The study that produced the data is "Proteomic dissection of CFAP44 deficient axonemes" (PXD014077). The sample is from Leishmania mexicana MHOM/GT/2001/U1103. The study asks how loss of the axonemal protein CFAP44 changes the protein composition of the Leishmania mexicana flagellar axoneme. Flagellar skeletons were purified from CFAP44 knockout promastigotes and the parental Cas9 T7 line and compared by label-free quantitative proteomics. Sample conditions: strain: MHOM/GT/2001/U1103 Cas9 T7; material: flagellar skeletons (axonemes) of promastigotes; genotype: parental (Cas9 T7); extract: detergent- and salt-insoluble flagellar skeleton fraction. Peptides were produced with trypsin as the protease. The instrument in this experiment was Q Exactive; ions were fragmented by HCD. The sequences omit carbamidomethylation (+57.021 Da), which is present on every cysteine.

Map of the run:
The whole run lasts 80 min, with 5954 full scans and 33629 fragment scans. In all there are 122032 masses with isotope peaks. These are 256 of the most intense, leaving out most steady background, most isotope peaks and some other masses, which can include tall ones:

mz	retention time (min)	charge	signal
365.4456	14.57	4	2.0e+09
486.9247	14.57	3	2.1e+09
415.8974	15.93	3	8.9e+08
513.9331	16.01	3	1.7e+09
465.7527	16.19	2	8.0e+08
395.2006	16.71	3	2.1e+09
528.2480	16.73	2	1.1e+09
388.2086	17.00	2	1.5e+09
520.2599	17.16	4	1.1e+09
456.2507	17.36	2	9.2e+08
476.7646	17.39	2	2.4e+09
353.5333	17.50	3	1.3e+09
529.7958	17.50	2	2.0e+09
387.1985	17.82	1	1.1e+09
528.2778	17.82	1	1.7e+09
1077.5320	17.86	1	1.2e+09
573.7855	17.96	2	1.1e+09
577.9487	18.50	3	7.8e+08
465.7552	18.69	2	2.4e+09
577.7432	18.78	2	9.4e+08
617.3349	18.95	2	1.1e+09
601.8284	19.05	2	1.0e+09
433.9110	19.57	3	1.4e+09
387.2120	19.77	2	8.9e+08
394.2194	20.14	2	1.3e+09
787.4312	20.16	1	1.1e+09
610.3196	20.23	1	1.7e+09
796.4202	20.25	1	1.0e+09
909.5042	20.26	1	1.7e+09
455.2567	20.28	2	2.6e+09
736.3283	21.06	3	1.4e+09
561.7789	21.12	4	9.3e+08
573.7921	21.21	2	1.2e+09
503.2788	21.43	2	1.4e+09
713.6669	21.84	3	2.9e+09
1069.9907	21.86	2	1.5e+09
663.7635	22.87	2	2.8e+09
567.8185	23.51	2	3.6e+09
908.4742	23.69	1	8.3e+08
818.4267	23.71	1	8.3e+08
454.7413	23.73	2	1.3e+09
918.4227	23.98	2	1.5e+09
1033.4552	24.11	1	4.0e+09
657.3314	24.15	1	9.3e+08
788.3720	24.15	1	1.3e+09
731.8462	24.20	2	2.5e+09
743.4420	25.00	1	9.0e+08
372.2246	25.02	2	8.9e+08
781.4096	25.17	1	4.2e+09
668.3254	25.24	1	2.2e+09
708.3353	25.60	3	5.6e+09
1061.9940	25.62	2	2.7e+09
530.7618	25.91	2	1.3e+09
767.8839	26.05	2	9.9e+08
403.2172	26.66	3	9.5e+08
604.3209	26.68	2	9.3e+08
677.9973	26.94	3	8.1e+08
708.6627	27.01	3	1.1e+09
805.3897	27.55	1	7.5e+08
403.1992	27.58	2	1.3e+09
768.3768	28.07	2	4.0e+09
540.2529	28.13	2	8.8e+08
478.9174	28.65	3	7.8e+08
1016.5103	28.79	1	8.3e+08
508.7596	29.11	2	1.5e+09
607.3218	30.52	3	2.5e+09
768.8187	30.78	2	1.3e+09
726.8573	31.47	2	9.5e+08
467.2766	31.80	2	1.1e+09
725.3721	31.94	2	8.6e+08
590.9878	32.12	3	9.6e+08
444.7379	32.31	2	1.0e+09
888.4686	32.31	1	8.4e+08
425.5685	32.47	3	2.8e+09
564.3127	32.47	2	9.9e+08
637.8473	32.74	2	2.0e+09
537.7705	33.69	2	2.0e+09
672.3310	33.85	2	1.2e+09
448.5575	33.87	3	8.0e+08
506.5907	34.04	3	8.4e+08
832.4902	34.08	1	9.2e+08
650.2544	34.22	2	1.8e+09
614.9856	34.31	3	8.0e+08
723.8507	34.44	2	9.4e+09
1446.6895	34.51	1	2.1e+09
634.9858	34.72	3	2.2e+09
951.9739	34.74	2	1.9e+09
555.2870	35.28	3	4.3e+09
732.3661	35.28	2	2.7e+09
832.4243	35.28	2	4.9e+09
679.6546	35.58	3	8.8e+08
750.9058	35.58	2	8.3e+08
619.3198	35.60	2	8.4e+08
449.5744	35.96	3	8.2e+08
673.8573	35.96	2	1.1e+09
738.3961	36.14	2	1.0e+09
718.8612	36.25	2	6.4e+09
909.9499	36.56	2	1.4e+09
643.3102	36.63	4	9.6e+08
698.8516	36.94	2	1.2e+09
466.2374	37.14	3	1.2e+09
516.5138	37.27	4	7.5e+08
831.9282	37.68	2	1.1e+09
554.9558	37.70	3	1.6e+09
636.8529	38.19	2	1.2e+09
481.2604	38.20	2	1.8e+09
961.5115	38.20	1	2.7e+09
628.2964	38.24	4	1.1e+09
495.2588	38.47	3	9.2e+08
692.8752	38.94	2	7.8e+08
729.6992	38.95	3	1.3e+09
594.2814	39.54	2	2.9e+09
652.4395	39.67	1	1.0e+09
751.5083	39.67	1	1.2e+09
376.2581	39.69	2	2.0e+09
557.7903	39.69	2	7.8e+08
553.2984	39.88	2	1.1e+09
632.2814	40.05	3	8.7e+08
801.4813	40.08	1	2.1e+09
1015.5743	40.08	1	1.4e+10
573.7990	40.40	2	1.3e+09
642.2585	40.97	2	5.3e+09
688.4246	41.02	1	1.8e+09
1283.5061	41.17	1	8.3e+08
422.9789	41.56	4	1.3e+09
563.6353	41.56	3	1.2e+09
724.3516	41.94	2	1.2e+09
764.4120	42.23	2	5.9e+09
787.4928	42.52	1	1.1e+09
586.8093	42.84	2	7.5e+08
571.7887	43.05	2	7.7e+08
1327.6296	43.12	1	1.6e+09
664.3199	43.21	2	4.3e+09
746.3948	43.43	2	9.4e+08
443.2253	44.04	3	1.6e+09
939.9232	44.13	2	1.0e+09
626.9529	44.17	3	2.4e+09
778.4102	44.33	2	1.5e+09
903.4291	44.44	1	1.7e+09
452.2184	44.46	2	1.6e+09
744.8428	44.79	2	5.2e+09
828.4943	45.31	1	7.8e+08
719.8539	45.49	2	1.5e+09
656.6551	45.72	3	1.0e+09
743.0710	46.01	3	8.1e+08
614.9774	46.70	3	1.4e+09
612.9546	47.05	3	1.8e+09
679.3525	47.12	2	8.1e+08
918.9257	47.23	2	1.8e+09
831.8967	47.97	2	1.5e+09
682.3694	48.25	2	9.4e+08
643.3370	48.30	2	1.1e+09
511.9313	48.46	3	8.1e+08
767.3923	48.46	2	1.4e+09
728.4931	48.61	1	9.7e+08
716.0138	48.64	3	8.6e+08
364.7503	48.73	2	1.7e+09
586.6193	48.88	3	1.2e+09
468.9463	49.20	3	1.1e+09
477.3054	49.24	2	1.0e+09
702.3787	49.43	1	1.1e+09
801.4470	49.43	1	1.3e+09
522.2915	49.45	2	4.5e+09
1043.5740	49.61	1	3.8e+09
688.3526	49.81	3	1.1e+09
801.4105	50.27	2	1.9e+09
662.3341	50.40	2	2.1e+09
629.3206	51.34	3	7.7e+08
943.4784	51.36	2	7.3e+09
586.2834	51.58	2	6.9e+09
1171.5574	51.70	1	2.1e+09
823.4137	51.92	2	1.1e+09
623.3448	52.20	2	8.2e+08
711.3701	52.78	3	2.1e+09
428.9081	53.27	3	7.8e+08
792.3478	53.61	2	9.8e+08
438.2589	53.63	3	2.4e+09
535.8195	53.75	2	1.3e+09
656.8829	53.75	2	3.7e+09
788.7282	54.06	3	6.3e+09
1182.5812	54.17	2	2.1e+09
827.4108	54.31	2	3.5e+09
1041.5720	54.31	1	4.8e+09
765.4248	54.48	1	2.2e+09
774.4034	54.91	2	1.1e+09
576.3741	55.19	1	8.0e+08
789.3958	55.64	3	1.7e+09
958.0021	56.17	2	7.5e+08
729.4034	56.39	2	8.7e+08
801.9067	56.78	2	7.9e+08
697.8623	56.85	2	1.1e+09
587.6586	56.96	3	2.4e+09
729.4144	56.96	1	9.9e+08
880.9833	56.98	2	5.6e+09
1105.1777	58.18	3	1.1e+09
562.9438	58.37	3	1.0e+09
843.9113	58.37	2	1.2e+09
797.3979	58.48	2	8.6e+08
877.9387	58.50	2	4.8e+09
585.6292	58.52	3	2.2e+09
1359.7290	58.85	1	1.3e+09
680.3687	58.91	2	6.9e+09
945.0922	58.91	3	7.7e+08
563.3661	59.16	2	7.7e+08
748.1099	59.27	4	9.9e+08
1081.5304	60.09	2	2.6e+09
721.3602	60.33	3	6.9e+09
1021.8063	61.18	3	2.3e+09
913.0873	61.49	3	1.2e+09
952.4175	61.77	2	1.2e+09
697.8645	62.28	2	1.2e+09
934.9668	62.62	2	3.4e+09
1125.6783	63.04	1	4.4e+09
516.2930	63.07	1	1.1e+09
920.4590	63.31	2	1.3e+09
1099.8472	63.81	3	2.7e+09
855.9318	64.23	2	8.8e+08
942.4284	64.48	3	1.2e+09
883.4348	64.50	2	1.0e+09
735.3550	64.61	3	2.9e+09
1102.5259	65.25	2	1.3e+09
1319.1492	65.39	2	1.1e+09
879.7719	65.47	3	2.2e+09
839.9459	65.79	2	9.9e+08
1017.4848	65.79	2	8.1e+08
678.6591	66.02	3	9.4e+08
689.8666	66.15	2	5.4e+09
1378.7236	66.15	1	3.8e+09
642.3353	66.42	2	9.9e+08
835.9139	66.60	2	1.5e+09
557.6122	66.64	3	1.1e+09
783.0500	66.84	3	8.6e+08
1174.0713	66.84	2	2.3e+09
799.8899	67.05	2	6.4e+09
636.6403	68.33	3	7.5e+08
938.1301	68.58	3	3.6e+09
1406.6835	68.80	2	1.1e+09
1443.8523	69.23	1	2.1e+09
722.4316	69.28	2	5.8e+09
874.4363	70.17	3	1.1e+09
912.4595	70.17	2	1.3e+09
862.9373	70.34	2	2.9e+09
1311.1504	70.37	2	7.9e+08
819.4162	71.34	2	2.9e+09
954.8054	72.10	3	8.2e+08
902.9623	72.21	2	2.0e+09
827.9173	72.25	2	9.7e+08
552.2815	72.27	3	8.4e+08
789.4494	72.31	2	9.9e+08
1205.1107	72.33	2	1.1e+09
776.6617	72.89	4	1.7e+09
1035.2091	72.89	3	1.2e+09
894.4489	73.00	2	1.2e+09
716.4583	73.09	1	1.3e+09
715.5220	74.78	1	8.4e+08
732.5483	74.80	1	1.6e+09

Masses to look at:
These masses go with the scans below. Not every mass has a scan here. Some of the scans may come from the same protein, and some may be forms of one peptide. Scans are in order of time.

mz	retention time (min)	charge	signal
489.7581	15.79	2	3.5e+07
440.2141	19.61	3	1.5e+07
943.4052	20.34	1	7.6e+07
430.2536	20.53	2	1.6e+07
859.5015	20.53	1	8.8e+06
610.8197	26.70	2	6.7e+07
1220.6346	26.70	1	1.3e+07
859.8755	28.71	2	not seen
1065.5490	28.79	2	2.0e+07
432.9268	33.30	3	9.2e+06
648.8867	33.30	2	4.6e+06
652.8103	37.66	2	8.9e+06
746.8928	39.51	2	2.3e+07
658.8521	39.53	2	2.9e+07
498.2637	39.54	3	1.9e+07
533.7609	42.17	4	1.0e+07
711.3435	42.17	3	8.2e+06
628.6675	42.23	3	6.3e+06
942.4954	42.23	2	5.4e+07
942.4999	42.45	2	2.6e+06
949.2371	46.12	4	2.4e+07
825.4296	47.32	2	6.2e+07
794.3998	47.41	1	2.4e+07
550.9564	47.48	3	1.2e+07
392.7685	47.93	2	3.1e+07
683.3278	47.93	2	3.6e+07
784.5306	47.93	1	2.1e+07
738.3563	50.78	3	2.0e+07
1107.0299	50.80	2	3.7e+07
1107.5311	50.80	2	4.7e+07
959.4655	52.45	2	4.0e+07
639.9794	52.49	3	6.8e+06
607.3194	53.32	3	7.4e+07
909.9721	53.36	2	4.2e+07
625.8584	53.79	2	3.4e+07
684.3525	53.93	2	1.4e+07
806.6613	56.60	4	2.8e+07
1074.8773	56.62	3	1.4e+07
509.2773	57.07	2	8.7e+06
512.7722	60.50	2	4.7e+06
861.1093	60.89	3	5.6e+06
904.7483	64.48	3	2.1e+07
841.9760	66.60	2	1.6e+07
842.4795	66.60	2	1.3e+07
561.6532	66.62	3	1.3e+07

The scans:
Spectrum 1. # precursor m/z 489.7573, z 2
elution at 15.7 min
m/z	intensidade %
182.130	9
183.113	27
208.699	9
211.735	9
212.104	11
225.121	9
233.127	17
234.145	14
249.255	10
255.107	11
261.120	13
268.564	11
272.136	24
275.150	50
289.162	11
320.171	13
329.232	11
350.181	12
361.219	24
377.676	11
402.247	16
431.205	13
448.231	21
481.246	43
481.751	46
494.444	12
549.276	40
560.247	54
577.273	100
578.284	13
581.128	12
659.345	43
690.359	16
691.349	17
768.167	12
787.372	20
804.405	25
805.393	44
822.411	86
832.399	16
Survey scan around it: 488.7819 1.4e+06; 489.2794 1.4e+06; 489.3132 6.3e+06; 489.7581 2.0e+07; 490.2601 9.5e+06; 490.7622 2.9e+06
Likeliest peptide: RYQELNR (0.90)
Ion assignments: y2 at 289.162 | y3 at 402.247 | y5 at 659.345 | y6 at 822.411 | b2 at 320.171 | b3 at 448.231 | b4 at 577.273 | b5 at 690.359 | b6 at 804.405 | y2-NH3 at 272.136 | y6-NH3 at 805.393 | b3-NH3 at 431.205 | b4-NH3 at 560.247 | b6-NH3 at 787.372 | a4 at 549.276 | precursor-NH3++ at 481.246 | precursor-NH3++ iso1 at 481.751

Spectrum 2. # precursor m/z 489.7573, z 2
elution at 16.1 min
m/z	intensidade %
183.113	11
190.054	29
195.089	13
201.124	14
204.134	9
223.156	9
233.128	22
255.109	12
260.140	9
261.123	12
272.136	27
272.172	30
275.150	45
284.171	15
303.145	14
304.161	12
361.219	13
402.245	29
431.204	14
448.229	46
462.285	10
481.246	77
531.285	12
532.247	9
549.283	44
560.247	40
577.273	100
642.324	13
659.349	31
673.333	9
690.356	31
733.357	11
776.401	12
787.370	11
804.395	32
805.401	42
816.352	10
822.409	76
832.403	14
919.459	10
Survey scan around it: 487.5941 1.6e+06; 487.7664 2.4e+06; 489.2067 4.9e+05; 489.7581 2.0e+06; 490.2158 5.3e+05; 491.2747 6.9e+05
Same precursor as scan 1 and at about the same time. Recurring here: scan 1's b3, b4, b5, b6, y3, y5 and y6.
Likeliest peptide: RYQELNR (0.90)
Ion assignments: y3 at 402.245 | y4 at 531.285 | y5 at 659.349 | y6 at 822.409 | b3 at 448.229 | b4 at 577.273 | b5 at 690.356 | b6 at 804.395 | y2-NH3 at 272.136 | y5-NH3 at 642.324 | b2-NH3 at 303.145 | b3-NH3 at 431.204 | b4-NH3 at 560.247 | b5-NH3 at 673.333 | b6-NH3 at 787.370 | a6 at 776.401 | precursor-NH3++ at 481.246

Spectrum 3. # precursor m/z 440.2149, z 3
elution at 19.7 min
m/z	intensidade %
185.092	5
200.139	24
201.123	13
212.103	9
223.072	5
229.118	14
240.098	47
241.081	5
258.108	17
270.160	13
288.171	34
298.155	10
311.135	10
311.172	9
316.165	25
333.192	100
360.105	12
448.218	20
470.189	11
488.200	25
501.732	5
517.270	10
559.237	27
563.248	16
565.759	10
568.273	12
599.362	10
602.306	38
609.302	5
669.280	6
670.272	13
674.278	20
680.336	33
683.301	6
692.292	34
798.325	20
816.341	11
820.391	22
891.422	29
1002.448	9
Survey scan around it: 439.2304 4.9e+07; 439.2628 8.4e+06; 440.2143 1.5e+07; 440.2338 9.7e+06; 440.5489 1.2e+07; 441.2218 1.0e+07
Likeliest peptide: AVEQAKEDDWK (0.99)
Ion assignments: y2 at 333.192 | y3 at 448.218 | y4 at 563.248 | y5 at 692.292 | y6 at 820.391 | y7 at 891.422 | y2-NH3 at 316.165 | y5-H2O at 674.278 | y8-NH3 at 1002.448 | y8-NH3++ at 501.732 | y9-H2O++ at 565.759 | internal-EDD at 360.105 | internal-KEDD at 488.200

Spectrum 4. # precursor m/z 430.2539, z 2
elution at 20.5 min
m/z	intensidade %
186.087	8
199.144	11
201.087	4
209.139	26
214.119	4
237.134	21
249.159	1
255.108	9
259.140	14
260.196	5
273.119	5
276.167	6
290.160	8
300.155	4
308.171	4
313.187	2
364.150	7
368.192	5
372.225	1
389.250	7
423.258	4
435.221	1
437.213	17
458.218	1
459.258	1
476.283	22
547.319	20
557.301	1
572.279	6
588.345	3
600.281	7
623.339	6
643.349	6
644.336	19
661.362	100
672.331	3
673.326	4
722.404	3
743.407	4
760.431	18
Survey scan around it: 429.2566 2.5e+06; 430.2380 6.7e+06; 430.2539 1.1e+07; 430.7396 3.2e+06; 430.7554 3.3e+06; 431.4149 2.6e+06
Likeliest peptide: VVNASITR (0.99)
Ion assignments: y2 at 276.167 | y3 at 389.250 | y4 at 476.283 | y5 at 547.319 | y6 at 661.362 | y7 at 760.431 | b2 at 199.144 | b3 at 313.187 | y2-NH3 at 259.140 | y3-NH3 at 372.225 | y4-NH3 at 459.258 | y6-H2O at 643.349 | y6-NH3 at 644.336 | y7-NH3 at 743.407 | internal-NA at 186.087 | internal-VN at 214.119 | internal-NAS-H2O at 255.108 | internal-NAS at 273.119
Apparently also in the isolation window: HVAEYLK [z=2] - b2 at 237.134 | y2 at 260.196 | b3 at 308.171 | y3 at 423.258 | b4 at 437.213 | b5 at 600.281 | y5 at 623.339 | y6 at 722.404

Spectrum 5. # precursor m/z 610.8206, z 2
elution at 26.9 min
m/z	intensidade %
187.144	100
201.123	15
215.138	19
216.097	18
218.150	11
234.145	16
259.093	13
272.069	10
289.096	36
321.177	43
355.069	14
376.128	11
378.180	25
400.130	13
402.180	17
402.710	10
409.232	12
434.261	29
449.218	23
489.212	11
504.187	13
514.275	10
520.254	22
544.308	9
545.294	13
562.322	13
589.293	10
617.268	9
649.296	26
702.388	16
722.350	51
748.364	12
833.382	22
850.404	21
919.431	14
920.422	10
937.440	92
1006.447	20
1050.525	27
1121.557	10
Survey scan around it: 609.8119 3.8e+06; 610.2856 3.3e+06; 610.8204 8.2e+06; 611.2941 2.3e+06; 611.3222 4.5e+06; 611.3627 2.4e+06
Likeliest peptide: VALSQCQLSSK (0.99)
Ion assignments: y2 at 234.145 | y3 at 321.177 | y4 at 434.261 | y5 at 562.322 | y6 at 722.350 | y7 at 850.404 | y8 at 937.440 | y9 at 1050.525 | y10 at 1121.557 | y5-H2O at 544.308 | y5-NH3 at 545.294 | y7-NH3 at 833.382 | y8-H2O at 919.431 | y8-NH3 at 920.422 | internal-LS at 201.123 | internal-SQ at 216.097 | internal-QC at 289.096 | internal-SQC at 376.128 | internal-CQL at 402.180 | internal-LSQC at 489.212 | internal-SQCQ at 504.187

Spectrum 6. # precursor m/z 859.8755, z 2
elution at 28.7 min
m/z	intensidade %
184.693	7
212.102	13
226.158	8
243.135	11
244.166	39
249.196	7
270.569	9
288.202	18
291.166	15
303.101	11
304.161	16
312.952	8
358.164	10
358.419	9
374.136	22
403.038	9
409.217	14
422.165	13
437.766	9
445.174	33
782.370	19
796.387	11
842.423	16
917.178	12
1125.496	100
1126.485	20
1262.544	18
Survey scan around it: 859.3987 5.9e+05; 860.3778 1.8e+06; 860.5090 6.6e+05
Likeliest peptide: NPSASHPMDTTFEER (0.90)
Ion assignments: y2 at 304.161 | y6 at 782.370 | y9 at 1125.496 | y10 at 1262.544 | b2 at 212.102 | internal-PMDT at 445.174

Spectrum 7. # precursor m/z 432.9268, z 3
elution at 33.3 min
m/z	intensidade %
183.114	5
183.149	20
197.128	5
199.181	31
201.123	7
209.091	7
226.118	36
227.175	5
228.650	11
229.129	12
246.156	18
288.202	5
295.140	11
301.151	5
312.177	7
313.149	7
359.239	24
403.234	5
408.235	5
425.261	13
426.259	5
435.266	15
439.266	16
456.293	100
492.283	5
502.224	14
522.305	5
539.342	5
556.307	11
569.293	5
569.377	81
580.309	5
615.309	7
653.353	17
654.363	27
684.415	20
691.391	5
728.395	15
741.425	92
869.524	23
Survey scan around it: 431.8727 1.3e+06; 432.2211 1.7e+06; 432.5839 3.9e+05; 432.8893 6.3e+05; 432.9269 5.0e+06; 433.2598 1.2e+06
Likeliest peptide: ILSNKGDIPIAR (0.99)
Ion assignments: y2 at 246.156 | y3 at 359.239 | y4 at 456.293 | y4++ at 228.650 | y5 at 569.377 | y7 at 741.425 | y8 at 869.524 | y8++ at 435.266 | y9++ at 492.283 | b2 at 227.175 | b7 at 728.395 | y2-NH3 at 229.129 | y4-NH3 at 439.266 | y8-H2O++ at 426.259 | a2 at 199.181 | internal-LS-H2O at 183.114 | internal-LS at 201.123 | internal-KGD at 301.151

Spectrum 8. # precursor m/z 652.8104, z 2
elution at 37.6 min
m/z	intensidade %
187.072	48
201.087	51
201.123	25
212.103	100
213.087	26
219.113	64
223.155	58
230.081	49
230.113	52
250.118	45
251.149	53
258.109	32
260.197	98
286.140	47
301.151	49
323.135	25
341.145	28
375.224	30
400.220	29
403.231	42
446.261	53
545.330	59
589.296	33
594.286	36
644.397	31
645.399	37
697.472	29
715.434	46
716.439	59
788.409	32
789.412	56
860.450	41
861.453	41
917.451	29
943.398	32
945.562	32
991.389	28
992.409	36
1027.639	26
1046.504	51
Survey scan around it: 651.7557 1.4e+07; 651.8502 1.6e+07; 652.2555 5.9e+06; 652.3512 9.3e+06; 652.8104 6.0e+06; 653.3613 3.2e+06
Likeliest peptide: ADAGEASIADLDR via the M+1 peak (0.99)
Ion assignments: y3 at 403.231 | y5 at 589.296 | y7 at 789.412 | y8 at 860.450 | b2 at 187.072 | b3 at 258.109 | a3 at 230.113 | y8 iso1 at 861.453

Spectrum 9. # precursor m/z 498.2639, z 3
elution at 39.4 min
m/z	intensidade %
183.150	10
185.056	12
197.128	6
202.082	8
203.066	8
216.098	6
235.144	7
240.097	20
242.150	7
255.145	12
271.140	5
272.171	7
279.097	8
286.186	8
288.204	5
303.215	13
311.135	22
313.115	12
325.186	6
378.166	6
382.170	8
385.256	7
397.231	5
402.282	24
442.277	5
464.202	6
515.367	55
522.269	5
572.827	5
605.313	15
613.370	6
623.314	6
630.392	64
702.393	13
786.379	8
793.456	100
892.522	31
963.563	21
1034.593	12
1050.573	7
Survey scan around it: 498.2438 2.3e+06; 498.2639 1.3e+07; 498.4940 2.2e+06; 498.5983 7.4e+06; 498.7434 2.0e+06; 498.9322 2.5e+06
Likeliest peptide: DSQQAAVYDIVKR (0.99)
Ion assignments: y2 at 303.215 | y3 at 402.282 | y4 at 515.367 | y5 at 630.392 | y6 at 793.456 | y6++ at 397.231 | y7 at 892.522 | y8 at 963.563 | y9 at 1034.593 | b2 at 203.066 | y2-NH3 at 286.186 | y3-NH3 at 385.256 | y5-NH3 at 613.370 | y10-H2O++ at 572.827 | b2-H2O at 185.056 | b3-H2O at 313.115 | internal-SQ at 216.098 | internal-AAV at 242.150 | internal-QAA at 271.140 | internal-YD at 279.097 | internal-VYD at 378.166

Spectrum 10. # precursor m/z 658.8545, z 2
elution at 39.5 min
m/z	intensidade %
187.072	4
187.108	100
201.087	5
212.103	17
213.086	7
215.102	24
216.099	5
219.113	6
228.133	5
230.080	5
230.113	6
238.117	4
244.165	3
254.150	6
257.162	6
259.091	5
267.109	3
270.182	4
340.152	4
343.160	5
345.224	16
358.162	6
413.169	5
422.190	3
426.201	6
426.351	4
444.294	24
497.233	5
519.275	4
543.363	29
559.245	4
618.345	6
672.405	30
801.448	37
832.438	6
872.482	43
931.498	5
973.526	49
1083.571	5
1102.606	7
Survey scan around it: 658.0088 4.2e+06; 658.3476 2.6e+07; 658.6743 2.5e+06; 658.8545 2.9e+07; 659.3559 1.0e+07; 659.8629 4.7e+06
Likeliest peptide: DVQTAEEVVAVR via the M+1 peak (0.90)
Ion assignments: y3 at 345.224 | y4 at 444.294 | y5 at 543.363 | y6 at 672.405 | y7 at 801.448 | y8 at 872.482 | y9 at 973.526 | b2 at 215.102 | b3 at 343.160 | y2-NH3 at 257.162 | y10-H2O at 1083.571 | b4-H2O at 426.201 | b5-H2O at 497.233 | a2 at 187.108 | internal-AE at 201.087 | internal-QT-H2O at 212.103 | internal-VQ at 228.133 | internal-QT at 230.113 | internal-EE at 259.091 | internal-VVA at 270.182 | internal-EEV-H2O at 340.152 | internal-EEV at 358.162

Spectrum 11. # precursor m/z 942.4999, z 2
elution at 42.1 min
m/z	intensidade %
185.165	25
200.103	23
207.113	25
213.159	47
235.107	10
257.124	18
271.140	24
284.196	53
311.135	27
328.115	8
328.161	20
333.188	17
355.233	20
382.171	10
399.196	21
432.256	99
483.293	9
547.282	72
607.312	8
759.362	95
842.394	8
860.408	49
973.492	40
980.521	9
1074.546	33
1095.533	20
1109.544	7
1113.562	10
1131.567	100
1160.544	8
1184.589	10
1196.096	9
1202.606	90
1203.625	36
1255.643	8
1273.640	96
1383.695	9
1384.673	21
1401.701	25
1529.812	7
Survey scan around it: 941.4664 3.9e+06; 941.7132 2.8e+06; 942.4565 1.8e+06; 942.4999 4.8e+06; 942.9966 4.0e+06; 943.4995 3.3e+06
Likeliest peptide: VLAAQQAAGTLTPDDVASR (0.99)
Ion assignments: y3 at 333.188 | y4 at 432.256 | y5 at 547.282 | y7 at 759.362 | y8 at 860.408 | y9 at 973.492 | y10 at 1074.546 | y11 at 1131.567 | y12 at 1202.606 | y13 at 1273.640 | y14 at 1401.701 | b2 at 213.159 | b3 at 284.196 | b4 at 355.233 | b5 at 483.293 | y8-H2O at 842.394 | y11-H2O at 1113.562 | y12-H2O at 1184.589 | y13-H2O at 1255.643 | y14-H2O at 1383.695 | y14-NH3 at 1384.673 | a2 at 185.165 | internal-AQ at 200.103 | internal-QQ at 257.124 | internal-AAQ at 271.140 | internal-PDD at 328.115 | internal-AQQ at 328.161 | internal-AAQQ at 399.196

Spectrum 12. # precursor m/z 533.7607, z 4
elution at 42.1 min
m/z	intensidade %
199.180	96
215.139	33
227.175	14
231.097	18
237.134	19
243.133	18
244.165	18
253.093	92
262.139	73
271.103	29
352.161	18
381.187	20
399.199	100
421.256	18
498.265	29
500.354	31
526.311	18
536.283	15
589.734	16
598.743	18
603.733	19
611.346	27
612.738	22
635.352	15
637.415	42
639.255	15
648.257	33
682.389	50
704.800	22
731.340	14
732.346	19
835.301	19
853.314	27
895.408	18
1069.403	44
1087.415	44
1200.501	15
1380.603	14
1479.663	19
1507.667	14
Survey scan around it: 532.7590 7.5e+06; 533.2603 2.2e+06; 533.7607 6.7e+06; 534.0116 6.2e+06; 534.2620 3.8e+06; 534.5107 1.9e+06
Likeliest peptide: IIEECYRDFSHALVHDK (0.90)
Ion assignments: y2 at 262.139 | y3 at 399.199 | y4 at 498.265 | y5 at 611.346 | y6 at 682.389 | b2 at 227.175 | y3-H2O at 381.187 | a2 at 199.180 | internal-VHD at 352.161 | internal-HALV at 421.256

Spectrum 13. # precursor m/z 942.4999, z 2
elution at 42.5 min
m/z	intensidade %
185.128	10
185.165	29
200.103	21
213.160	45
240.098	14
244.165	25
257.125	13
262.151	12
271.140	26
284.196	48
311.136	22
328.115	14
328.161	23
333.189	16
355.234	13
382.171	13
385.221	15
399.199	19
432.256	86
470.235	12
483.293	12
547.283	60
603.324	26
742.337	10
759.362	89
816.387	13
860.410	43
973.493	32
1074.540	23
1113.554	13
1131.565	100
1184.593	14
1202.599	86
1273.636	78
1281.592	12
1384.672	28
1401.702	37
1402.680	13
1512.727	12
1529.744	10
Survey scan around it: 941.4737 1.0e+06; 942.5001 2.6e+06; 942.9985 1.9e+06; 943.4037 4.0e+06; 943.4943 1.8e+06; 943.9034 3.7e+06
The same precursor as scan 11 and at about the same time. Shared peaks include scan 11's y7, y8, y9, y10, y11, y12, y13 and y14.
Likeliest peptide: VLAAQQAAGTLTPDDVASR (0.99)
Ion assignments: y2 at 262.151 | y3 at 333.189 | y4 at 432.256 | y5 at 547.283 | y7 at 759.362 | y8 at 860.410 | y9 at 973.493 | y10 at 1074.540 | y11 at 1131.565 | y12 at 1202.599 | y13 at 1273.636 | y14 at 1401.702 | y15 at 1529.744 | b2 at 213.160 | b3 at 284.196 | b4 at 355.234 | b5 at 483.293 | y7-NH3 at 742.337 | y11-H2O at 1113.554 | y12-H2O at 1184.593 | y14-NH3 at 1384.672 | y15-NH3 at 1512.727 | a2 at 185.165 | internal-LA at 185.128 | internal-AQ at 200.103 | internal-QQ at 257.125 | internal-AAQ at 271.140 | internal-PDD at 328.115 | internal-AQQ at 328.161 | internal-AAQQ at 399.199

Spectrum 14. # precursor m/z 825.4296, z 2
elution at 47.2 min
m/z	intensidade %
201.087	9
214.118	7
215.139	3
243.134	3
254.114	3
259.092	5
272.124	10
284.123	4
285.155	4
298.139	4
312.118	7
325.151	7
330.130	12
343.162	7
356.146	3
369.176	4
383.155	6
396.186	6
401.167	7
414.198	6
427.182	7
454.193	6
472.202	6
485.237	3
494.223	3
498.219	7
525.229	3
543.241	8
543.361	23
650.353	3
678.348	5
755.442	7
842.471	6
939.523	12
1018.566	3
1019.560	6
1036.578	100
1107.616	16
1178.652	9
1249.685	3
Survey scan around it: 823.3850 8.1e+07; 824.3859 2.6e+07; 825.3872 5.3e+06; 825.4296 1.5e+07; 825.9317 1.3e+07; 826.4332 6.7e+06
Likeliest peptide: AAEEAAAPPSPDAILAR (0.99)
Ion assignments: y5 at 543.361 | y7 at 755.442 | y8 at 842.471 | y9 at 939.523 | y10 at 1036.578 | y11 at 1107.616 | y12 at 1178.652 | y13 at 1249.685 | b3 at 272.124 | b4 at 401.167 | b5 at 472.202 | b6 at 543.241 | y10-H2O at 1018.566 | y10-NH3 at 1019.560 | b3-H2O at 254.114 | b4-H2O at 383.155 | b5-H2O at 454.193 | b6-H2O at 525.229 | internal-AE at 201.087 | internal-AAA at 214.118 | internal-EE at 259.092 | internal-PDA at 284.123 | internal-AEE-H2O at 312.118 | internal-AEE at 330.130 | internal-EAAA at 343.162 | internal-PPSPD at 494.223

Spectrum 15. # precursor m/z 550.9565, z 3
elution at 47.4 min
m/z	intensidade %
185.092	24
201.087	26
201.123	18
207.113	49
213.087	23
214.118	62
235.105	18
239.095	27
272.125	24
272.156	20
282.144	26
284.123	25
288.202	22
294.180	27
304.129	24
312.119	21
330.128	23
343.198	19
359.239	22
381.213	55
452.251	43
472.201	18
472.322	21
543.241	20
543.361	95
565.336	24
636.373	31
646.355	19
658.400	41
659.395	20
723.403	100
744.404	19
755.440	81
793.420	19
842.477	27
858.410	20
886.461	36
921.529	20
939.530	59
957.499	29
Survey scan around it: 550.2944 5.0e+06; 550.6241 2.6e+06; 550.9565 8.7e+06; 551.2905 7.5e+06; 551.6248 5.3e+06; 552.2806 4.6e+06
Likeliest peptide: AAEEAAAPPSPDAILAR via the M+1 peak (0.99)
Ion assignments: y3 at 359.239 | y4 at 472.322 | y5 at 543.361 | y6 at 658.400 | y7 at 755.440 | y8 at 842.477 | y9 at 939.530 | b3 at 272.125 | b5 at 472.201 | b6 at 543.241 | y9-H2O at 921.529 | internal-AAA at 214.118 | internal-PPS at 282.144 | internal-PDA at 284.123 | internal-AEE-H2O at 312.119 | internal-AEE at 330.128

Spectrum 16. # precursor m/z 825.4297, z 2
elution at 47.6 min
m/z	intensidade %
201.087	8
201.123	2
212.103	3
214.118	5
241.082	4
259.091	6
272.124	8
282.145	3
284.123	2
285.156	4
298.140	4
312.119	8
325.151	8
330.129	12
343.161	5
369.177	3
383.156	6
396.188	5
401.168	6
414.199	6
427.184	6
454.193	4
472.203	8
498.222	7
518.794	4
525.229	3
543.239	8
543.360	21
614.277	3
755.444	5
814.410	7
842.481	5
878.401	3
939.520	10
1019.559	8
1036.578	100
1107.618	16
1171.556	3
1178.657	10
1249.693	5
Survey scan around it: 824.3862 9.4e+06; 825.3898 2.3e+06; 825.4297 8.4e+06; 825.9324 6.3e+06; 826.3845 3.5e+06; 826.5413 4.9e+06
The same precursor as scan 14 and at about the same time. Recurring here: that scan's y5, y7, y8, y9, y10, y11, y12 and y13.
Likeliest peptide: AAEEAAAPPSPDAILAR (0.99)
Ion assignments: y5 at 543.360 | y7 at 755.444 | y8 at 842.481 | y9 at 939.520 | y10 at 1036.578 | y10++ at 518.794 | y11 at 1107.618 | y12 at 1178.657 | y13 at 1249.693 | b3 at 272.124 | b4 at 401.168 | b5 at 472.203 | b6 at 543.239 | b7 at 614.277 | y10-NH3 at 1019.559 | b4-H2O at 383.156 | b5-H2O at 454.193 | b6-H2O at 525.229 | internal-AE at 201.087 | internal-AAA at 214.118 | internal-EE-H2O at 241.082 | internal-EE at 259.091 | internal-PPS at 282.145 | internal-PDA at 284.123 | internal-AEE-H2O at 312.119 | internal-AEE at 330.129 | internal-EAAA at 343.161

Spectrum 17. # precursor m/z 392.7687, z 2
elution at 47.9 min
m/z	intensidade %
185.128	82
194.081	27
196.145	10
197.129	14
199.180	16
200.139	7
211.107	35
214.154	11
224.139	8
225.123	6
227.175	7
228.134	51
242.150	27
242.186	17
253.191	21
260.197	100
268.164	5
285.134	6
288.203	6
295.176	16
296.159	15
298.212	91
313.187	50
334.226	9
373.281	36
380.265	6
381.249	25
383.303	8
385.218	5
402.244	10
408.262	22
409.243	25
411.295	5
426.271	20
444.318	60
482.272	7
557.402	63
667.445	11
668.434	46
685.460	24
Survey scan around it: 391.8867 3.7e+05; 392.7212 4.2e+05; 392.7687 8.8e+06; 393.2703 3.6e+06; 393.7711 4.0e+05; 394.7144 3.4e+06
Likeliest peptide: VQLALLK (0.99)
Ion assignments: y2 at 260.197 | y3 at 373.281 | y4 at 444.318 | y5 at 557.402 | y6 at 685.460 | b2 at 228.134 | y2-H2O at 242.186 | y6-NH3 at 668.434 | b2-NH3 at 211.107 | a2 at 200.139 | internal-LA at 185.128 | internal-LL-CO at 199.180 | internal-QL-CO at 214.154 | internal-LL at 227.175 | internal-QL at 242.150 | internal-LAL at 298.212 | internal-QLA at 313.187 | internal-LALL at 411.295 | internal-QLAL at 426.271

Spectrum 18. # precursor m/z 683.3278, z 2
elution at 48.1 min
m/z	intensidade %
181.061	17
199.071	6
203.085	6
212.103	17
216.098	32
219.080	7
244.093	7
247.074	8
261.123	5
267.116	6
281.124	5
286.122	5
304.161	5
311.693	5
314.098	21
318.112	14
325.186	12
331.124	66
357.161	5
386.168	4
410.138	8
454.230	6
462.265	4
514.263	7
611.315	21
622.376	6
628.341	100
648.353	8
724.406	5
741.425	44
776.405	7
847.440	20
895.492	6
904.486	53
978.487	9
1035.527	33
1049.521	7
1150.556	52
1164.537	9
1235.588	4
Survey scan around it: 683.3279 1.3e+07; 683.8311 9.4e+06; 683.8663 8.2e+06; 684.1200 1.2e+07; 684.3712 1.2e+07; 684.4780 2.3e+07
Likeliest peptide: SQDMYLPNIER (0.99)
Ion assignments: y2 at 304.161 | y5 at 628.341 | y6 at 741.425 | y7 at 904.486 | y8 at 1035.527 | y9 at 1150.556 | b2 at 216.098 | b3 at 331.124 | y4-NH3 at 514.263 | y5-NH3 at 611.315 | b2-NH3 at 199.071 | b3-NH3 at 314.098 | internal-PN at 212.103 | internal-DM-CO at 219.080 | internal-QD at 244.093 | internal-DM at 247.074 | internal-LPN at 325.186 | internal-DMY at 410.138 | internal-PNIE at 454.230

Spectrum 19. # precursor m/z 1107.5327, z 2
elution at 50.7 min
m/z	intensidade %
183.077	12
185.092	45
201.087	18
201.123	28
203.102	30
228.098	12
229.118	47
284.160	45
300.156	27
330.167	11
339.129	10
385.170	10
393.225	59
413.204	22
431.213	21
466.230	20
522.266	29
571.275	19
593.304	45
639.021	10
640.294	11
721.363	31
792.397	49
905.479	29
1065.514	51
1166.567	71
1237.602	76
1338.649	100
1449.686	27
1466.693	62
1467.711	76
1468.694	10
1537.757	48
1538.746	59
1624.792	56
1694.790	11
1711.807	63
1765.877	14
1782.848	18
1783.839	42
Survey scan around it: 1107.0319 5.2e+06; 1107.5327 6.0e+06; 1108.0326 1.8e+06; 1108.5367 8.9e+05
Likeliest peptide: TTVEASSAQTATCLAQAEAFR via the M+1 peak (0.99)
Ion assignments: y3 at 393.225 | y4 at 522.266 | y5 at 593.304 | y6 at 721.363 | y7 at 792.397 | y8 at 905.479 | y9 at 1065.514 | y10 at 1166.567 | y11 at 1237.602 | y12 at 1338.649 | y13 at 1466.693 | y14 at 1537.757 | y15 at 1624.792 | y16 at 1711.807 | y17 at 1782.848 | b2 at 203.102 | b4 at 431.213 | y13-NH3 at 1449.686 | y16-NH3 at 1694.790 | b2-H2O at 185.092 | b3-H2O at 284.160 | b4-H2O at 413.204 | b6-H2O at 571.275 | internal-EA-H2O at 183.077 | internal-EA at 201.087 | internal-TV at 201.123 | internal-VE at 229.118 | internal-VEA at 300.156 | internal-TVE at 330.167 | y17 iso1 at 1783.839

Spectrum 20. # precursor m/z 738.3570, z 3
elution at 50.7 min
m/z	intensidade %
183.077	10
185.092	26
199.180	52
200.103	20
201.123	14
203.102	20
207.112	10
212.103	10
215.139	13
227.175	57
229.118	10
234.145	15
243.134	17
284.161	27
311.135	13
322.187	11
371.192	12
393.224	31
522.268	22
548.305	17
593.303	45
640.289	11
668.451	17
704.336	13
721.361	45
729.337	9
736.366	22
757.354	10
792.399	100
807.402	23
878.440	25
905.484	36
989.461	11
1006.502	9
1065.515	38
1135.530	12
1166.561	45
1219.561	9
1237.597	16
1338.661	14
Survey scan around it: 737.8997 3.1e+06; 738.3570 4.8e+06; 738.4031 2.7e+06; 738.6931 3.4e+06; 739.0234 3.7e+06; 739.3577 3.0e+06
Likeliest peptide: TTVEASSAQTATCLAQAEAFR (0.99)
Ion assignments: y2 at 322.187 | y3 at 393.224 | y4 at 522.268 | y5 at 593.303 | y6 at 721.361 | y7 at 792.399 | y8 at 905.484 | y9 at 1065.515 | y10 at 1166.561 | y11 at 1237.597 | b2 at 203.102 | y6-NH3 at 704.336 | b2-H2O at 185.092 | b3-H2O at 284.161 | b8-H2O at 729.337 | internal-AQ at 200.103 | internal-TV at 201.123 | internal-VE at 229.118
Apparently also in the isolation window: LLLEQAAGMSNISK [z=2] - b2 at 227.175 | y2 at 234.145 | y5 at 548.305 | y7 at 736.366 | y8 at 807.402 | y9 at 878.440 | y10 at 1006.502

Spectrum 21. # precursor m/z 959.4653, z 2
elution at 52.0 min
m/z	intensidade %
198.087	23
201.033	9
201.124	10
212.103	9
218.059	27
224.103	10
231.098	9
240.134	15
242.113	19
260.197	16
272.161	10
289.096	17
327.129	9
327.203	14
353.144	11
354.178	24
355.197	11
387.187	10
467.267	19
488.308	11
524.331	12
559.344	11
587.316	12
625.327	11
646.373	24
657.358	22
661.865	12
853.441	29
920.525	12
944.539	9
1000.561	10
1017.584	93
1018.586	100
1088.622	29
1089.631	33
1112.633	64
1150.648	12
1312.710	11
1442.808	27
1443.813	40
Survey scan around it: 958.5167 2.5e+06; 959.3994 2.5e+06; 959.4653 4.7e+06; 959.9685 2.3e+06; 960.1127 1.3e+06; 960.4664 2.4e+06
Likeliest peptide: GCASTEAEPAANLSALDIK (0.99)
Ion assignments: y2 at 260.197 | y4 at 488.308 | y5 at 559.344 | y6 at 646.373 | y9 at 944.539 | y11 at 1112.633 | y13 at 1312.710 | b2 at 218.059 | b3 at 289.096 | internal-PAA at 240.134 | internal-LSA at 272.161 | internal-PAAN at 354.178 | internal-SALD at 387.187

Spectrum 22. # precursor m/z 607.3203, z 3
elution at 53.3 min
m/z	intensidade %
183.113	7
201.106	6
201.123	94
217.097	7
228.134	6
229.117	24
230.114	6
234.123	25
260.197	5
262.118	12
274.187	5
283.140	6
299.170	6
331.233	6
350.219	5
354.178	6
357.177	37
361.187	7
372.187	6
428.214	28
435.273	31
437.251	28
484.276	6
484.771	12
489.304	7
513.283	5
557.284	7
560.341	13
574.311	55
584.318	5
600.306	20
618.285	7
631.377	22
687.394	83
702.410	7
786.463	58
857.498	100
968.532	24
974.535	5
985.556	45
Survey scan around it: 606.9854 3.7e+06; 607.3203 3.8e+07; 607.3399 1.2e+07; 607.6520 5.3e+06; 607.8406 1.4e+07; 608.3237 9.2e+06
Likeliest peptide: NFVQEVQGGSAAAASAALK via the M+1 peak (0.90)
Ion assignments: y2 at 260.197 | y3 at 331.233 | y5 at 489.304 | y6 at 560.341 | y7 at 631.377 | y8 at 702.410 | y12 at 974.535 | b2 at 262.118 | b3 at 361.187 | b5 at 618.285 | a2 at 234.123

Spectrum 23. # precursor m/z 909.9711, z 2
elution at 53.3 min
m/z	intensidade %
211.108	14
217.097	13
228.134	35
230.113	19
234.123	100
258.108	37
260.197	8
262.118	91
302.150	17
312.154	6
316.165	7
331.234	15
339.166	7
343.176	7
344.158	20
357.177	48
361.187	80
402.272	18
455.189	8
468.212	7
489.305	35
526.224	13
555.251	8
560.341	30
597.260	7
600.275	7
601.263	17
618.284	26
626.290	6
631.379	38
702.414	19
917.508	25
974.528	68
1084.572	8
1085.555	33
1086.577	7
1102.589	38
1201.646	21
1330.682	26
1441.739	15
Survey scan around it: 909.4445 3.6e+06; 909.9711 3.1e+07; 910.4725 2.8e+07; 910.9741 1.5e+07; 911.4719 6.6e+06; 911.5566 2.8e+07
Likeliest peptide: NFVQEVQGGSAAAASAALK (0.99)
Ion assignments: y2 at 260.197 | y3 at 331.234 | y4 at 402.272 | y5 at 489.305 | y6 at 560.341 | y7 at 631.379 | y8 at 702.414 | y11 at 917.508 | y12 at 974.528 | y13 at 1102.589 | y14 at 1201.646 | b2 at 262.118 | b3 at 361.187 | b5 at 618.284 | y13-H2O at 1084.572 | y13-NH3 at 1085.555 | y16-NH3 at 1441.739 | b3-H2O at 343.176 | b3-NH3 at 344.158 | b5-H2O at 600.275 | b5-NH3 at 601.263 | a2 at 234.123 | internal-VQ at 228.134 | internal-SAA at 230.113 | internal-QE at 258.108 | internal-VQE-H2O at 339.166 | internal-VQE at 357.177

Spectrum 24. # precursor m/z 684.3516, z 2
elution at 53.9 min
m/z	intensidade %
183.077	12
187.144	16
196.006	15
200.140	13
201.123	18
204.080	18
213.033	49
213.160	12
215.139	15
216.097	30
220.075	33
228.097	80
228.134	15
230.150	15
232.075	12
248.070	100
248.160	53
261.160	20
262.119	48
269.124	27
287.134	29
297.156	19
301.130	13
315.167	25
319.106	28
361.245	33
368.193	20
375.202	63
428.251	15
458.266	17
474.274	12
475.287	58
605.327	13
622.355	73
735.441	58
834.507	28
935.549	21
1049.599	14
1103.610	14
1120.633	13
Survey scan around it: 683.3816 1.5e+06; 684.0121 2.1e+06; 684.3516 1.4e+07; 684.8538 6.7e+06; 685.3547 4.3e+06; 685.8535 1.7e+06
Likeliest peptide: SCANTVIFNLTK (0.99)
Ion assignments: y2 at 248.160 | y3 at 361.245 | y4 at 475.287 | y5 at 622.355 | y6 at 735.441 | y7 at 834.507 | y8 at 935.549 | y9 at 1049.599 | y10 at 1120.633 | b2 at 248.070 | b3 at 319.106 | y2-H2O at 230.150 | y5-NH3 at 605.327 | y10-NH3 at 1103.610 | a2 at 220.075 | internal-LT-CO at 187.144 | internal-NL-CO at 200.140 | internal-TV at 201.123 | internal-CA-CO at 204.080 | internal-VI at 213.160 | internal-LT at 215.139 | internal-NT at 216.097 | internal-NL at 228.134 | internal-CA at 232.075 | internal-IF at 261.160 | internal-FN at 262.119 | internal-ANT-H2O at 269.124 | internal-ANT at 287.134 | internal-NTV-H2O at 297.156 | internal-NTV at 315.167 | internal-IFN at 375.202 | internal-NTVI at 428.251 | internal-VIFN at 474.274

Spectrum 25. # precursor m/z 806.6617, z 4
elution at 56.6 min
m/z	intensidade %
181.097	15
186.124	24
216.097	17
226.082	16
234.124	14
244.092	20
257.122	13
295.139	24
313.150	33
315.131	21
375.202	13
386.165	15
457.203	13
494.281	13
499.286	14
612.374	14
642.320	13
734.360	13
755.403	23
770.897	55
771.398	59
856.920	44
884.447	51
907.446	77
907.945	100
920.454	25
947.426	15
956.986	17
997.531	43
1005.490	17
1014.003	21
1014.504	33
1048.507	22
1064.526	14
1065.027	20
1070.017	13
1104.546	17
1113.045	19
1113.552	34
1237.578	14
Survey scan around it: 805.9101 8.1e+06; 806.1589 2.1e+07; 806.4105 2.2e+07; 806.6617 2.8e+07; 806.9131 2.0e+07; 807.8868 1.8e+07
Likeliest peptide: AANEAGKLEIPTNVTGDFNTLQSVQEYRR via the M+2 peak (0.98)
Ion assignments: y3 at 494.281 | y12++ at 770.897 | y14++ at 856.920 | y15++ at 907.446 | y16++ at 956.986 | y17++ at 1014.003 | y18++ at 1064.526 | y19++ at 1113.045 | b3 at 257.122 | b4 at 386.165 | b5 at 457.203 | b7 at 642.320 | b8 at 755.403 | b9 at 884.447 | b10 at 997.531 | y5-NH3 at 734.360 | y7-NH3 at 920.454 | y8-NH3 at 1048.507 | y17-NH3++ at 1005.490 | y19-NH3++ at 1104.546 | b7-NH3++ at 313.150 | internal-GK at 186.124 | internal-TN at 216.097 | internal-NE-H2O at 226.082 | internal-NE at 244.092 | internal-ANE at 315.131 | y12++ iso1 at 771.398 | y15++ iso1 at 907.945 | y17++ iso1 at 1014.504 | y18++ iso1 at 1065.027 | y19++ iso1 at 1113.552

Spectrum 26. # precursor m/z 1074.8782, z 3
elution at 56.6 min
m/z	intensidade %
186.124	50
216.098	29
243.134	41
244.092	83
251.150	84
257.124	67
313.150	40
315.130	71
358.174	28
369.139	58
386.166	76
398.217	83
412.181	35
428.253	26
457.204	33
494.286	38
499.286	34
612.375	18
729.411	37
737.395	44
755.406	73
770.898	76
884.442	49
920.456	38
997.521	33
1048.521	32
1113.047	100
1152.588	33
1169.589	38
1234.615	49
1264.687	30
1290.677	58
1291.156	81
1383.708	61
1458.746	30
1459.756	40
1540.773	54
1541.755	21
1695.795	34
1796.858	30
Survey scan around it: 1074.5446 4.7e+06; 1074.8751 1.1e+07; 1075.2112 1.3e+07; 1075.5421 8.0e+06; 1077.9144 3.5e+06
Likeliest peptide: AANEAGKLEIPTNVTGDFNTLQSVQEYRR via the M+1 peak (0.85) or AANEAGKLEIPTN(+0.98)VTGDFNTLQSVQEYRR (0.05)
Ion assignments (top candidate): y3 at 494.286 | y12 at 1540.773 | y12++ at 770.898 | y19++ at 1113.047 | y20++ at 1169.589 | y22++ at 1290.677 | b3 at 257.124 | b4 at 386.166 | b5 at 457.204 | b8 at 755.406 | b9 at 884.442 | b10 at 997.521 | y7-NH3 at 920.456 | y8-NH3 at 1048.521 | y14-NH3 at 1695.795 | y15-NH3 at 1796.858 | b4-NH3 at 369.139 | b7-NH3++ at 313.150 | b8-H2O at 737.395 | b25-H2O++ at 1291.156 | a4 at 358.174 | internal-GK at 186.124 | internal-TN at 216.098 | internal-LE at 243.134 | internal-NE at 244.092 | internal-ANE at 315.130 | internal-GKLE at 428.253

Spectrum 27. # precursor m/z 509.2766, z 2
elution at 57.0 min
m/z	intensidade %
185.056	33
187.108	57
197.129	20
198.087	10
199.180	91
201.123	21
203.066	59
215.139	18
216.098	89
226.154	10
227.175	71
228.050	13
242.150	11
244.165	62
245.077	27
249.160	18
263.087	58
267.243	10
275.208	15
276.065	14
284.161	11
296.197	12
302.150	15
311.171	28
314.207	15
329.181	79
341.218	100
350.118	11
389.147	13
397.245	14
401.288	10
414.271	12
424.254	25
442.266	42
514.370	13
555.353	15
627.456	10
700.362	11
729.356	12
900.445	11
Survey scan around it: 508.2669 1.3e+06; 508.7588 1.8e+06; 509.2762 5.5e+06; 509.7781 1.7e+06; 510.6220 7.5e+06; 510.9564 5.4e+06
Likeliest peptide: LISQLLSDE (0.99)
Ion assignments: y2 at 263.087 | y3 at 350.118 | b2 at 227.175 | b3 at 314.207 | b4 at 442.266 | b5 at 555.353 | y2-H2O at 245.077 | b3-H2O at 296.197 | b4-H2O at 424.254 | a2 at 199.180 | a4 at 414.271 | internal-ISQ-H2O at 311.171 | internal-ISQ at 329.181
Apparently also in the isolation window: ALRETEAELLLLR [z=3] - y3 at 401.288 | y4 at 514.370 | y5 at 627.456 | b6 at 700.362 | b8 at 900.445

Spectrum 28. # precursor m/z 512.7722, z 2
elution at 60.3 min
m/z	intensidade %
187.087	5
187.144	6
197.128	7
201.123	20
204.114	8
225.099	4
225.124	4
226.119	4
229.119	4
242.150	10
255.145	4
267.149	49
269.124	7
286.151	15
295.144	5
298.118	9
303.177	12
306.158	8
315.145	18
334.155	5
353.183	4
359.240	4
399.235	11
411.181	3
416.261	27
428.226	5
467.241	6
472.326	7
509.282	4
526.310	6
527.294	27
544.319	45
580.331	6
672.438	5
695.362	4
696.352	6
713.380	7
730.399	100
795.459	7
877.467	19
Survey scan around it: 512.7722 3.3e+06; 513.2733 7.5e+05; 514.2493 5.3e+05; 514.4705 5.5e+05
Likeliest peptide: FFWQLQR (0.99)
Ion assignments: y2 at 303.177 | y3 at 416.261 | y4 at 544.319 | y5 at 730.399 | y6 at 877.467 | b2 at 295.144 | y2-NH3 at 286.151 | y3-NH3 at 399.235 | y4-H2O at 526.310 | y4-NH3 at 527.294 | a2 at 267.149 | internal-QL at 242.150 | internal-FW-CO at 306.158 | internal-WQ at 315.145 | internal-FW at 334.155 | internal-WQL at 428.226

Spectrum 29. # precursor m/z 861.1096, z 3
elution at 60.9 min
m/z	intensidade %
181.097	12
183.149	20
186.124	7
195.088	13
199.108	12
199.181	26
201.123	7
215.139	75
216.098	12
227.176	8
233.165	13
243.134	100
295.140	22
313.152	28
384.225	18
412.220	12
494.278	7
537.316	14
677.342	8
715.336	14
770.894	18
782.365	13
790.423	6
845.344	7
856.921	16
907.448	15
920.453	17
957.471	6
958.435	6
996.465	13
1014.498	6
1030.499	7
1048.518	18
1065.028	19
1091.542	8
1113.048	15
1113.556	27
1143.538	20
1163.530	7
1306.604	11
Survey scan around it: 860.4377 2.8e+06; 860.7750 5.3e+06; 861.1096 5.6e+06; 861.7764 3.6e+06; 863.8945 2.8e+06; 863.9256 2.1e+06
Likeliest peptide: LEIPTNVTGDFNTLQSVQEYRR via the M+1 peak (0.80) or LEIPTN(+0.98)VTGDFNTLQSVQEYRR (0.10)
Ion assignments (top candidate): y3 at 494.278 | y12++ at 770.894 | y14++ at 856.921 | y15++ at 907.448 | y19++ at 1113.048 | b2 at 243.134 | y7-NH3 at 920.453 | y8-NH3 at 1048.518 | a2 at 215.139 | internal-PT-H2O at 181.097 | internal-PT at 199.108 | internal-VT at 201.123 | internal-TN at 216.098 | internal-PTN-H2O at 295.140 | internal-PTN at 313.152 | internal-PTNV at 412.220 | y19++ iso1 at 1113.556

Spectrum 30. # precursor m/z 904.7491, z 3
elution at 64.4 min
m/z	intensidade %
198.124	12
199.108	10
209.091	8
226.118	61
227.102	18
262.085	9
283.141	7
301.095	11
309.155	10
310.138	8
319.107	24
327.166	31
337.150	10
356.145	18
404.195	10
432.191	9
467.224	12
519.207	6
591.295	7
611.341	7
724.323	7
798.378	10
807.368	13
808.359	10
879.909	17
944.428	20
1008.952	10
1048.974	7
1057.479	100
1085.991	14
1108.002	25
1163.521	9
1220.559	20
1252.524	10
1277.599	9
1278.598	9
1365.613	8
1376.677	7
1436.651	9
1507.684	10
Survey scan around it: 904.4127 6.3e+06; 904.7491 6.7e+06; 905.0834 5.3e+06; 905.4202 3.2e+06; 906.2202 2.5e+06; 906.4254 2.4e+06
Likeliest peptide: none found

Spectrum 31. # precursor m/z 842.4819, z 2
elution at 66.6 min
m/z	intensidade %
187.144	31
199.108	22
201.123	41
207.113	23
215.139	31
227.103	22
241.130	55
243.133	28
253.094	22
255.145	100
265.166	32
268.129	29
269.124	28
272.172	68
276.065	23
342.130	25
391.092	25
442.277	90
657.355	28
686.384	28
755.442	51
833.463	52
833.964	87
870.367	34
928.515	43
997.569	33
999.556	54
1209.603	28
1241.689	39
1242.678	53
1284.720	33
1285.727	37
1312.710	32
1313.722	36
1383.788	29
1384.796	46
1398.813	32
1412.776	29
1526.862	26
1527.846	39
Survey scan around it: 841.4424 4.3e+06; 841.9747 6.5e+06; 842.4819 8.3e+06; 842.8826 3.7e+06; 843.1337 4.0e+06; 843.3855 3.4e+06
Likeliest peptide: RELSTVLEALEAVPR via the M+1 peak (0.99)
Ion assignments: y2 at 272.172 | y4 at 442.277 | y7 at 755.442 | y9 at 997.569 | y12 at 1284.720 | y14 at 1526.862 | b6 at 686.384 | b8 at 928.515 | b9 at 999.556 | b11 at 1241.689 | b12 at 1312.710 | y2-NH3 at 255.145 | b2-NH3 at 269.124 | precursor-NH3++ at 833.463 | internal-LS at 201.123 | internal-EL-CO at 215.139 | internal-EL at 243.133 | precursor-NH3++ iso1 at 833.964 | y12 iso1 at 1285.727 | b12 iso1 at 1313.722

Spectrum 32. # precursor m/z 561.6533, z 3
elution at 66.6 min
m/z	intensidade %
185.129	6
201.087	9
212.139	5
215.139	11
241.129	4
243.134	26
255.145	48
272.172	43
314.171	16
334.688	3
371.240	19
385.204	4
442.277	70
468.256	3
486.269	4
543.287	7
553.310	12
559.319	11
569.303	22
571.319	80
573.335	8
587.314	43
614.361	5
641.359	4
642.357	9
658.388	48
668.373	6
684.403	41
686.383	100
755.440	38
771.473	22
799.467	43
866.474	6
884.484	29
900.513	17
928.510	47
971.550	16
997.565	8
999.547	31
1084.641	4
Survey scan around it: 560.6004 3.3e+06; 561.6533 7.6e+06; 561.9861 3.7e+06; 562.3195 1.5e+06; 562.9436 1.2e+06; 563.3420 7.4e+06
Likeliest peptide: RELSTVLEALEAVPR (0.99)
Ion assignments: y2 at 272.172 | y3 at 371.240 | y4 at 442.277 | y5 at 571.319 | y6 at 684.403 | y7 at 755.440 | y8 at 884.484 | y9 at 997.565 | b4 at 486.269 | b5 at 587.314 | b6 at 686.383 | b7 at 799.467 | b8 at 928.510 | b9 at 999.547 | y2-NH3 at 255.145 | y5-H2O at 553.310 | y8-H2O at 866.474 | b4-H2O at 468.256 | b5-H2O at 569.303 | b6-H2O at 668.373 | b6-H2O++ at 334.688 | a5 at 559.319 | a6 at 658.388 | a7 at 771.473 | a8 at 900.513 | a9 at 971.550 | internal-AL at 185.129 | internal-EA at 201.087 | internal-EL-CO at 215.139 | internal-EL at 243.134 | internal-LEA at 314.171

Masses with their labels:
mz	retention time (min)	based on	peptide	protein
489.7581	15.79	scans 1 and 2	RYQELNR	Uncharacterized protein (E9APG0)
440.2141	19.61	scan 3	AVEQAKEDDWK	Uncharacterized protein (E9APG0)
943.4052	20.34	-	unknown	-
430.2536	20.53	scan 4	VVNASITR	Uncharacterized protein (E9APG0)
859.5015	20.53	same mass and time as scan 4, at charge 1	VVNASITR	Uncharacterized protein (E9APG0)
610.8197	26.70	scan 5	VALSQCQLSSK	Uncharacterized protein (E9APG0)
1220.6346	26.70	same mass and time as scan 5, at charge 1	VALSQCQLSSK	Uncharacterized protein (E9APG0)
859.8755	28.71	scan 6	NPSASHPMDTTFEER	Uncharacterized protein (E9B4F5)
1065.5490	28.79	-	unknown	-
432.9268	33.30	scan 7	ILSNKGDIPIAR	Succinate dehydrogenase [ubiquinone] flavoprotein subunit, mitochondrial (E9AX08)
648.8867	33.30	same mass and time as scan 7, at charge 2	ILSNKGDIPIAR	Succinate dehydrogenase [ubiquinone] flavoprotein subunit, mitochondrial (E9AX08)
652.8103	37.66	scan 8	ADAGEASIADLDR via the M+1 peak	Succinate dehydrogenase [ubiquinone] flavoprotein subunit, mitochondrial (E9AX08)
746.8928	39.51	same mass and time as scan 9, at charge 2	DSQQAAVYDIVKR	Uncharacterized protein (E9APG0)
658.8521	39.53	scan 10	DVQTAEEVVAVR via the M+1 peak	Cilia- and flagella-associated protein 61 N-terminal domain-containing protein (E9AY44)
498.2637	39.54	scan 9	DSQQAAVYDIVKR	Uncharacterized protein (E9APG0)
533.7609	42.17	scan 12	IIEECYRDFSHALVHDK	Succinate dehydrogenase [ubiquinone] flavoprotein subunit, mitochondrial (E9AX08)
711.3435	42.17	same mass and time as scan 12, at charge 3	IIEECYRDFSHALVHDK	Succinate dehydrogenase [ubiquinone] flavoprotein subunit, mitochondrial (E9AX08)
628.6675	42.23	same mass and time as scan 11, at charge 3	VLAAQQAAGTLTPDDVASR	Cilia- and flagella-associated protein 61 N-terminal domain-containing protein (E9AY44)
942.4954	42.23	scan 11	VLAAQQAAGTLTPDDVASR	Cilia- and flagella-associated protein 61 N-terminal domain-containing protein (E9AY44)
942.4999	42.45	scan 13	VLAAQQAAGTLTPDDVASR	Cilia- and flagella-associated protein 61 N-terminal domain-containing protein (E9AY44)
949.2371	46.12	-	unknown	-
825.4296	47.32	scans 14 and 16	AAEEAAAPPSPDAILAR	Uncharacterized protein (E9APG0)
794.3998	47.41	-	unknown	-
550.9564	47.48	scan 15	AAEEAAAPPSPDAILAR via the M+1 peak	Uncharacterized protein (E9APG0)
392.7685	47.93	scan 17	VQLALLK	Cilia- and flagella-associated protein 61 N-terminal domain-containing protein (E9AY44)
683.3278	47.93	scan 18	SQDMYLPNIER	Cilia- and flagella-associated protein 61 N-terminal domain-containing protein (E9AY44)
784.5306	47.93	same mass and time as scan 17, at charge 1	VQLALLK	Cilia- and flagella-associated protein 61 N-terminal domain-containing protein (E9AY44)
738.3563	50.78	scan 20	TTVEASSAQTATCLAQAEAFR	Uncharacterized protein (E9APG0)
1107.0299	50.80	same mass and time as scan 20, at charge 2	TTVEASSAQTATCLAQAEAFR	Uncharacterized protein (E9APG0)
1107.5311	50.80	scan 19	TTVEASSAQTATCLAQAEAFR via the M+1 peak	Uncharacterized protein (E9APG0)
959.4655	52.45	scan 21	GCASTEAEPAANLSALDIK	Uncharacterized protein (E9B4F5)
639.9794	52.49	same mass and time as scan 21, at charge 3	GCASTEAEPAANLSALDIK	Uncharacterized protein (E9B4F5)
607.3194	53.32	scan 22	NFVQEVQGGSAAAASAALK via the M+1 peak	Uncharacterized protein (E9APG0)
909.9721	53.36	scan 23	NFVQEVQGGSAAAASAALK	Uncharacterized protein (E9APG0)
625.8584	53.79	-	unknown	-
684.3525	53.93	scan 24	SCANTVIFNLTK	Succinate dehydrogenase [ubiquinone] flavoprotein subunit, mitochondrial (E9AX08)
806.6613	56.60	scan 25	AANEAGKLEIPTNVTGDFNTLQSVQEYRR via the M+2 peak	Uncharacterized protein (E9APG0)
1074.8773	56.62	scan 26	AANEAGKLEIPTNVTGDFNTLQSVQEYRR via the M+1 peak	Uncharacterized protein (E9APG0)
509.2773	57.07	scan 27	LISQLLSDE	Uncharacterized protein (E9APG0)
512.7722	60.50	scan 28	FFWQLQR	Cilia- and flagella-associated protein 61 N-terminal domain-containing protein (E9AY44)
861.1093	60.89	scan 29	LEIPTNVTGDFNTLQSVQEYRR via the M+1 peak (uncertain)	Uncharacterized protein (E9APG0)
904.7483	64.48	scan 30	unknown	-
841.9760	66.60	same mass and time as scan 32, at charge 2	RELSTVLEALEAVPR	Uncharacterized protein (E9APG0)
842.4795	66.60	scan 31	RELSTVLEALEAVPR via the M+1 peak	Uncharacterized protein (E9APG0)
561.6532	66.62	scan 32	RELSTVLEALEAVPR	Uncharacterized protein (E9APG0)

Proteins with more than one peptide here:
- Scans 1, 2, 3, 4, 5, 9, 14, 15, 16, 19, 20, 22, 23, 25, 26, 27, 29, 31 and 32: 12 peptides of Uncharacterized protein (LMXM_13_1360, E9APG0). These scans cover residues 539-557, 571-607, 614-641, 660-698, 786-812 and 829-837 of its 837 residues.
- Scans 6 and 21: 2 peptides of Uncharacterized protein (LMXM_32_3160, E9B4F5). These scans cover residues 352-385 of its 489 residues.
- Scans 7, 8, 12 and 24: 4 peptides of Succinate dehydrogenase [ubiquinone] flavoprotein subunit, mitochondrial (LMXM_24_1630, E9AX08). These scans cover residues 426-437, 447-471 and 499-515 of its 607 residues.
- Scans 10, 11, 13, 17, 18 and 28: 5 peptides of Cilia- and flagella-associated protein 61 N-terminal domain-containing protein (LMXM_26_0650, E9AY44). These scans cover residues 1369-1387, 1390-1408, 1422-1428 and 1438-1448 of its 1457 residues.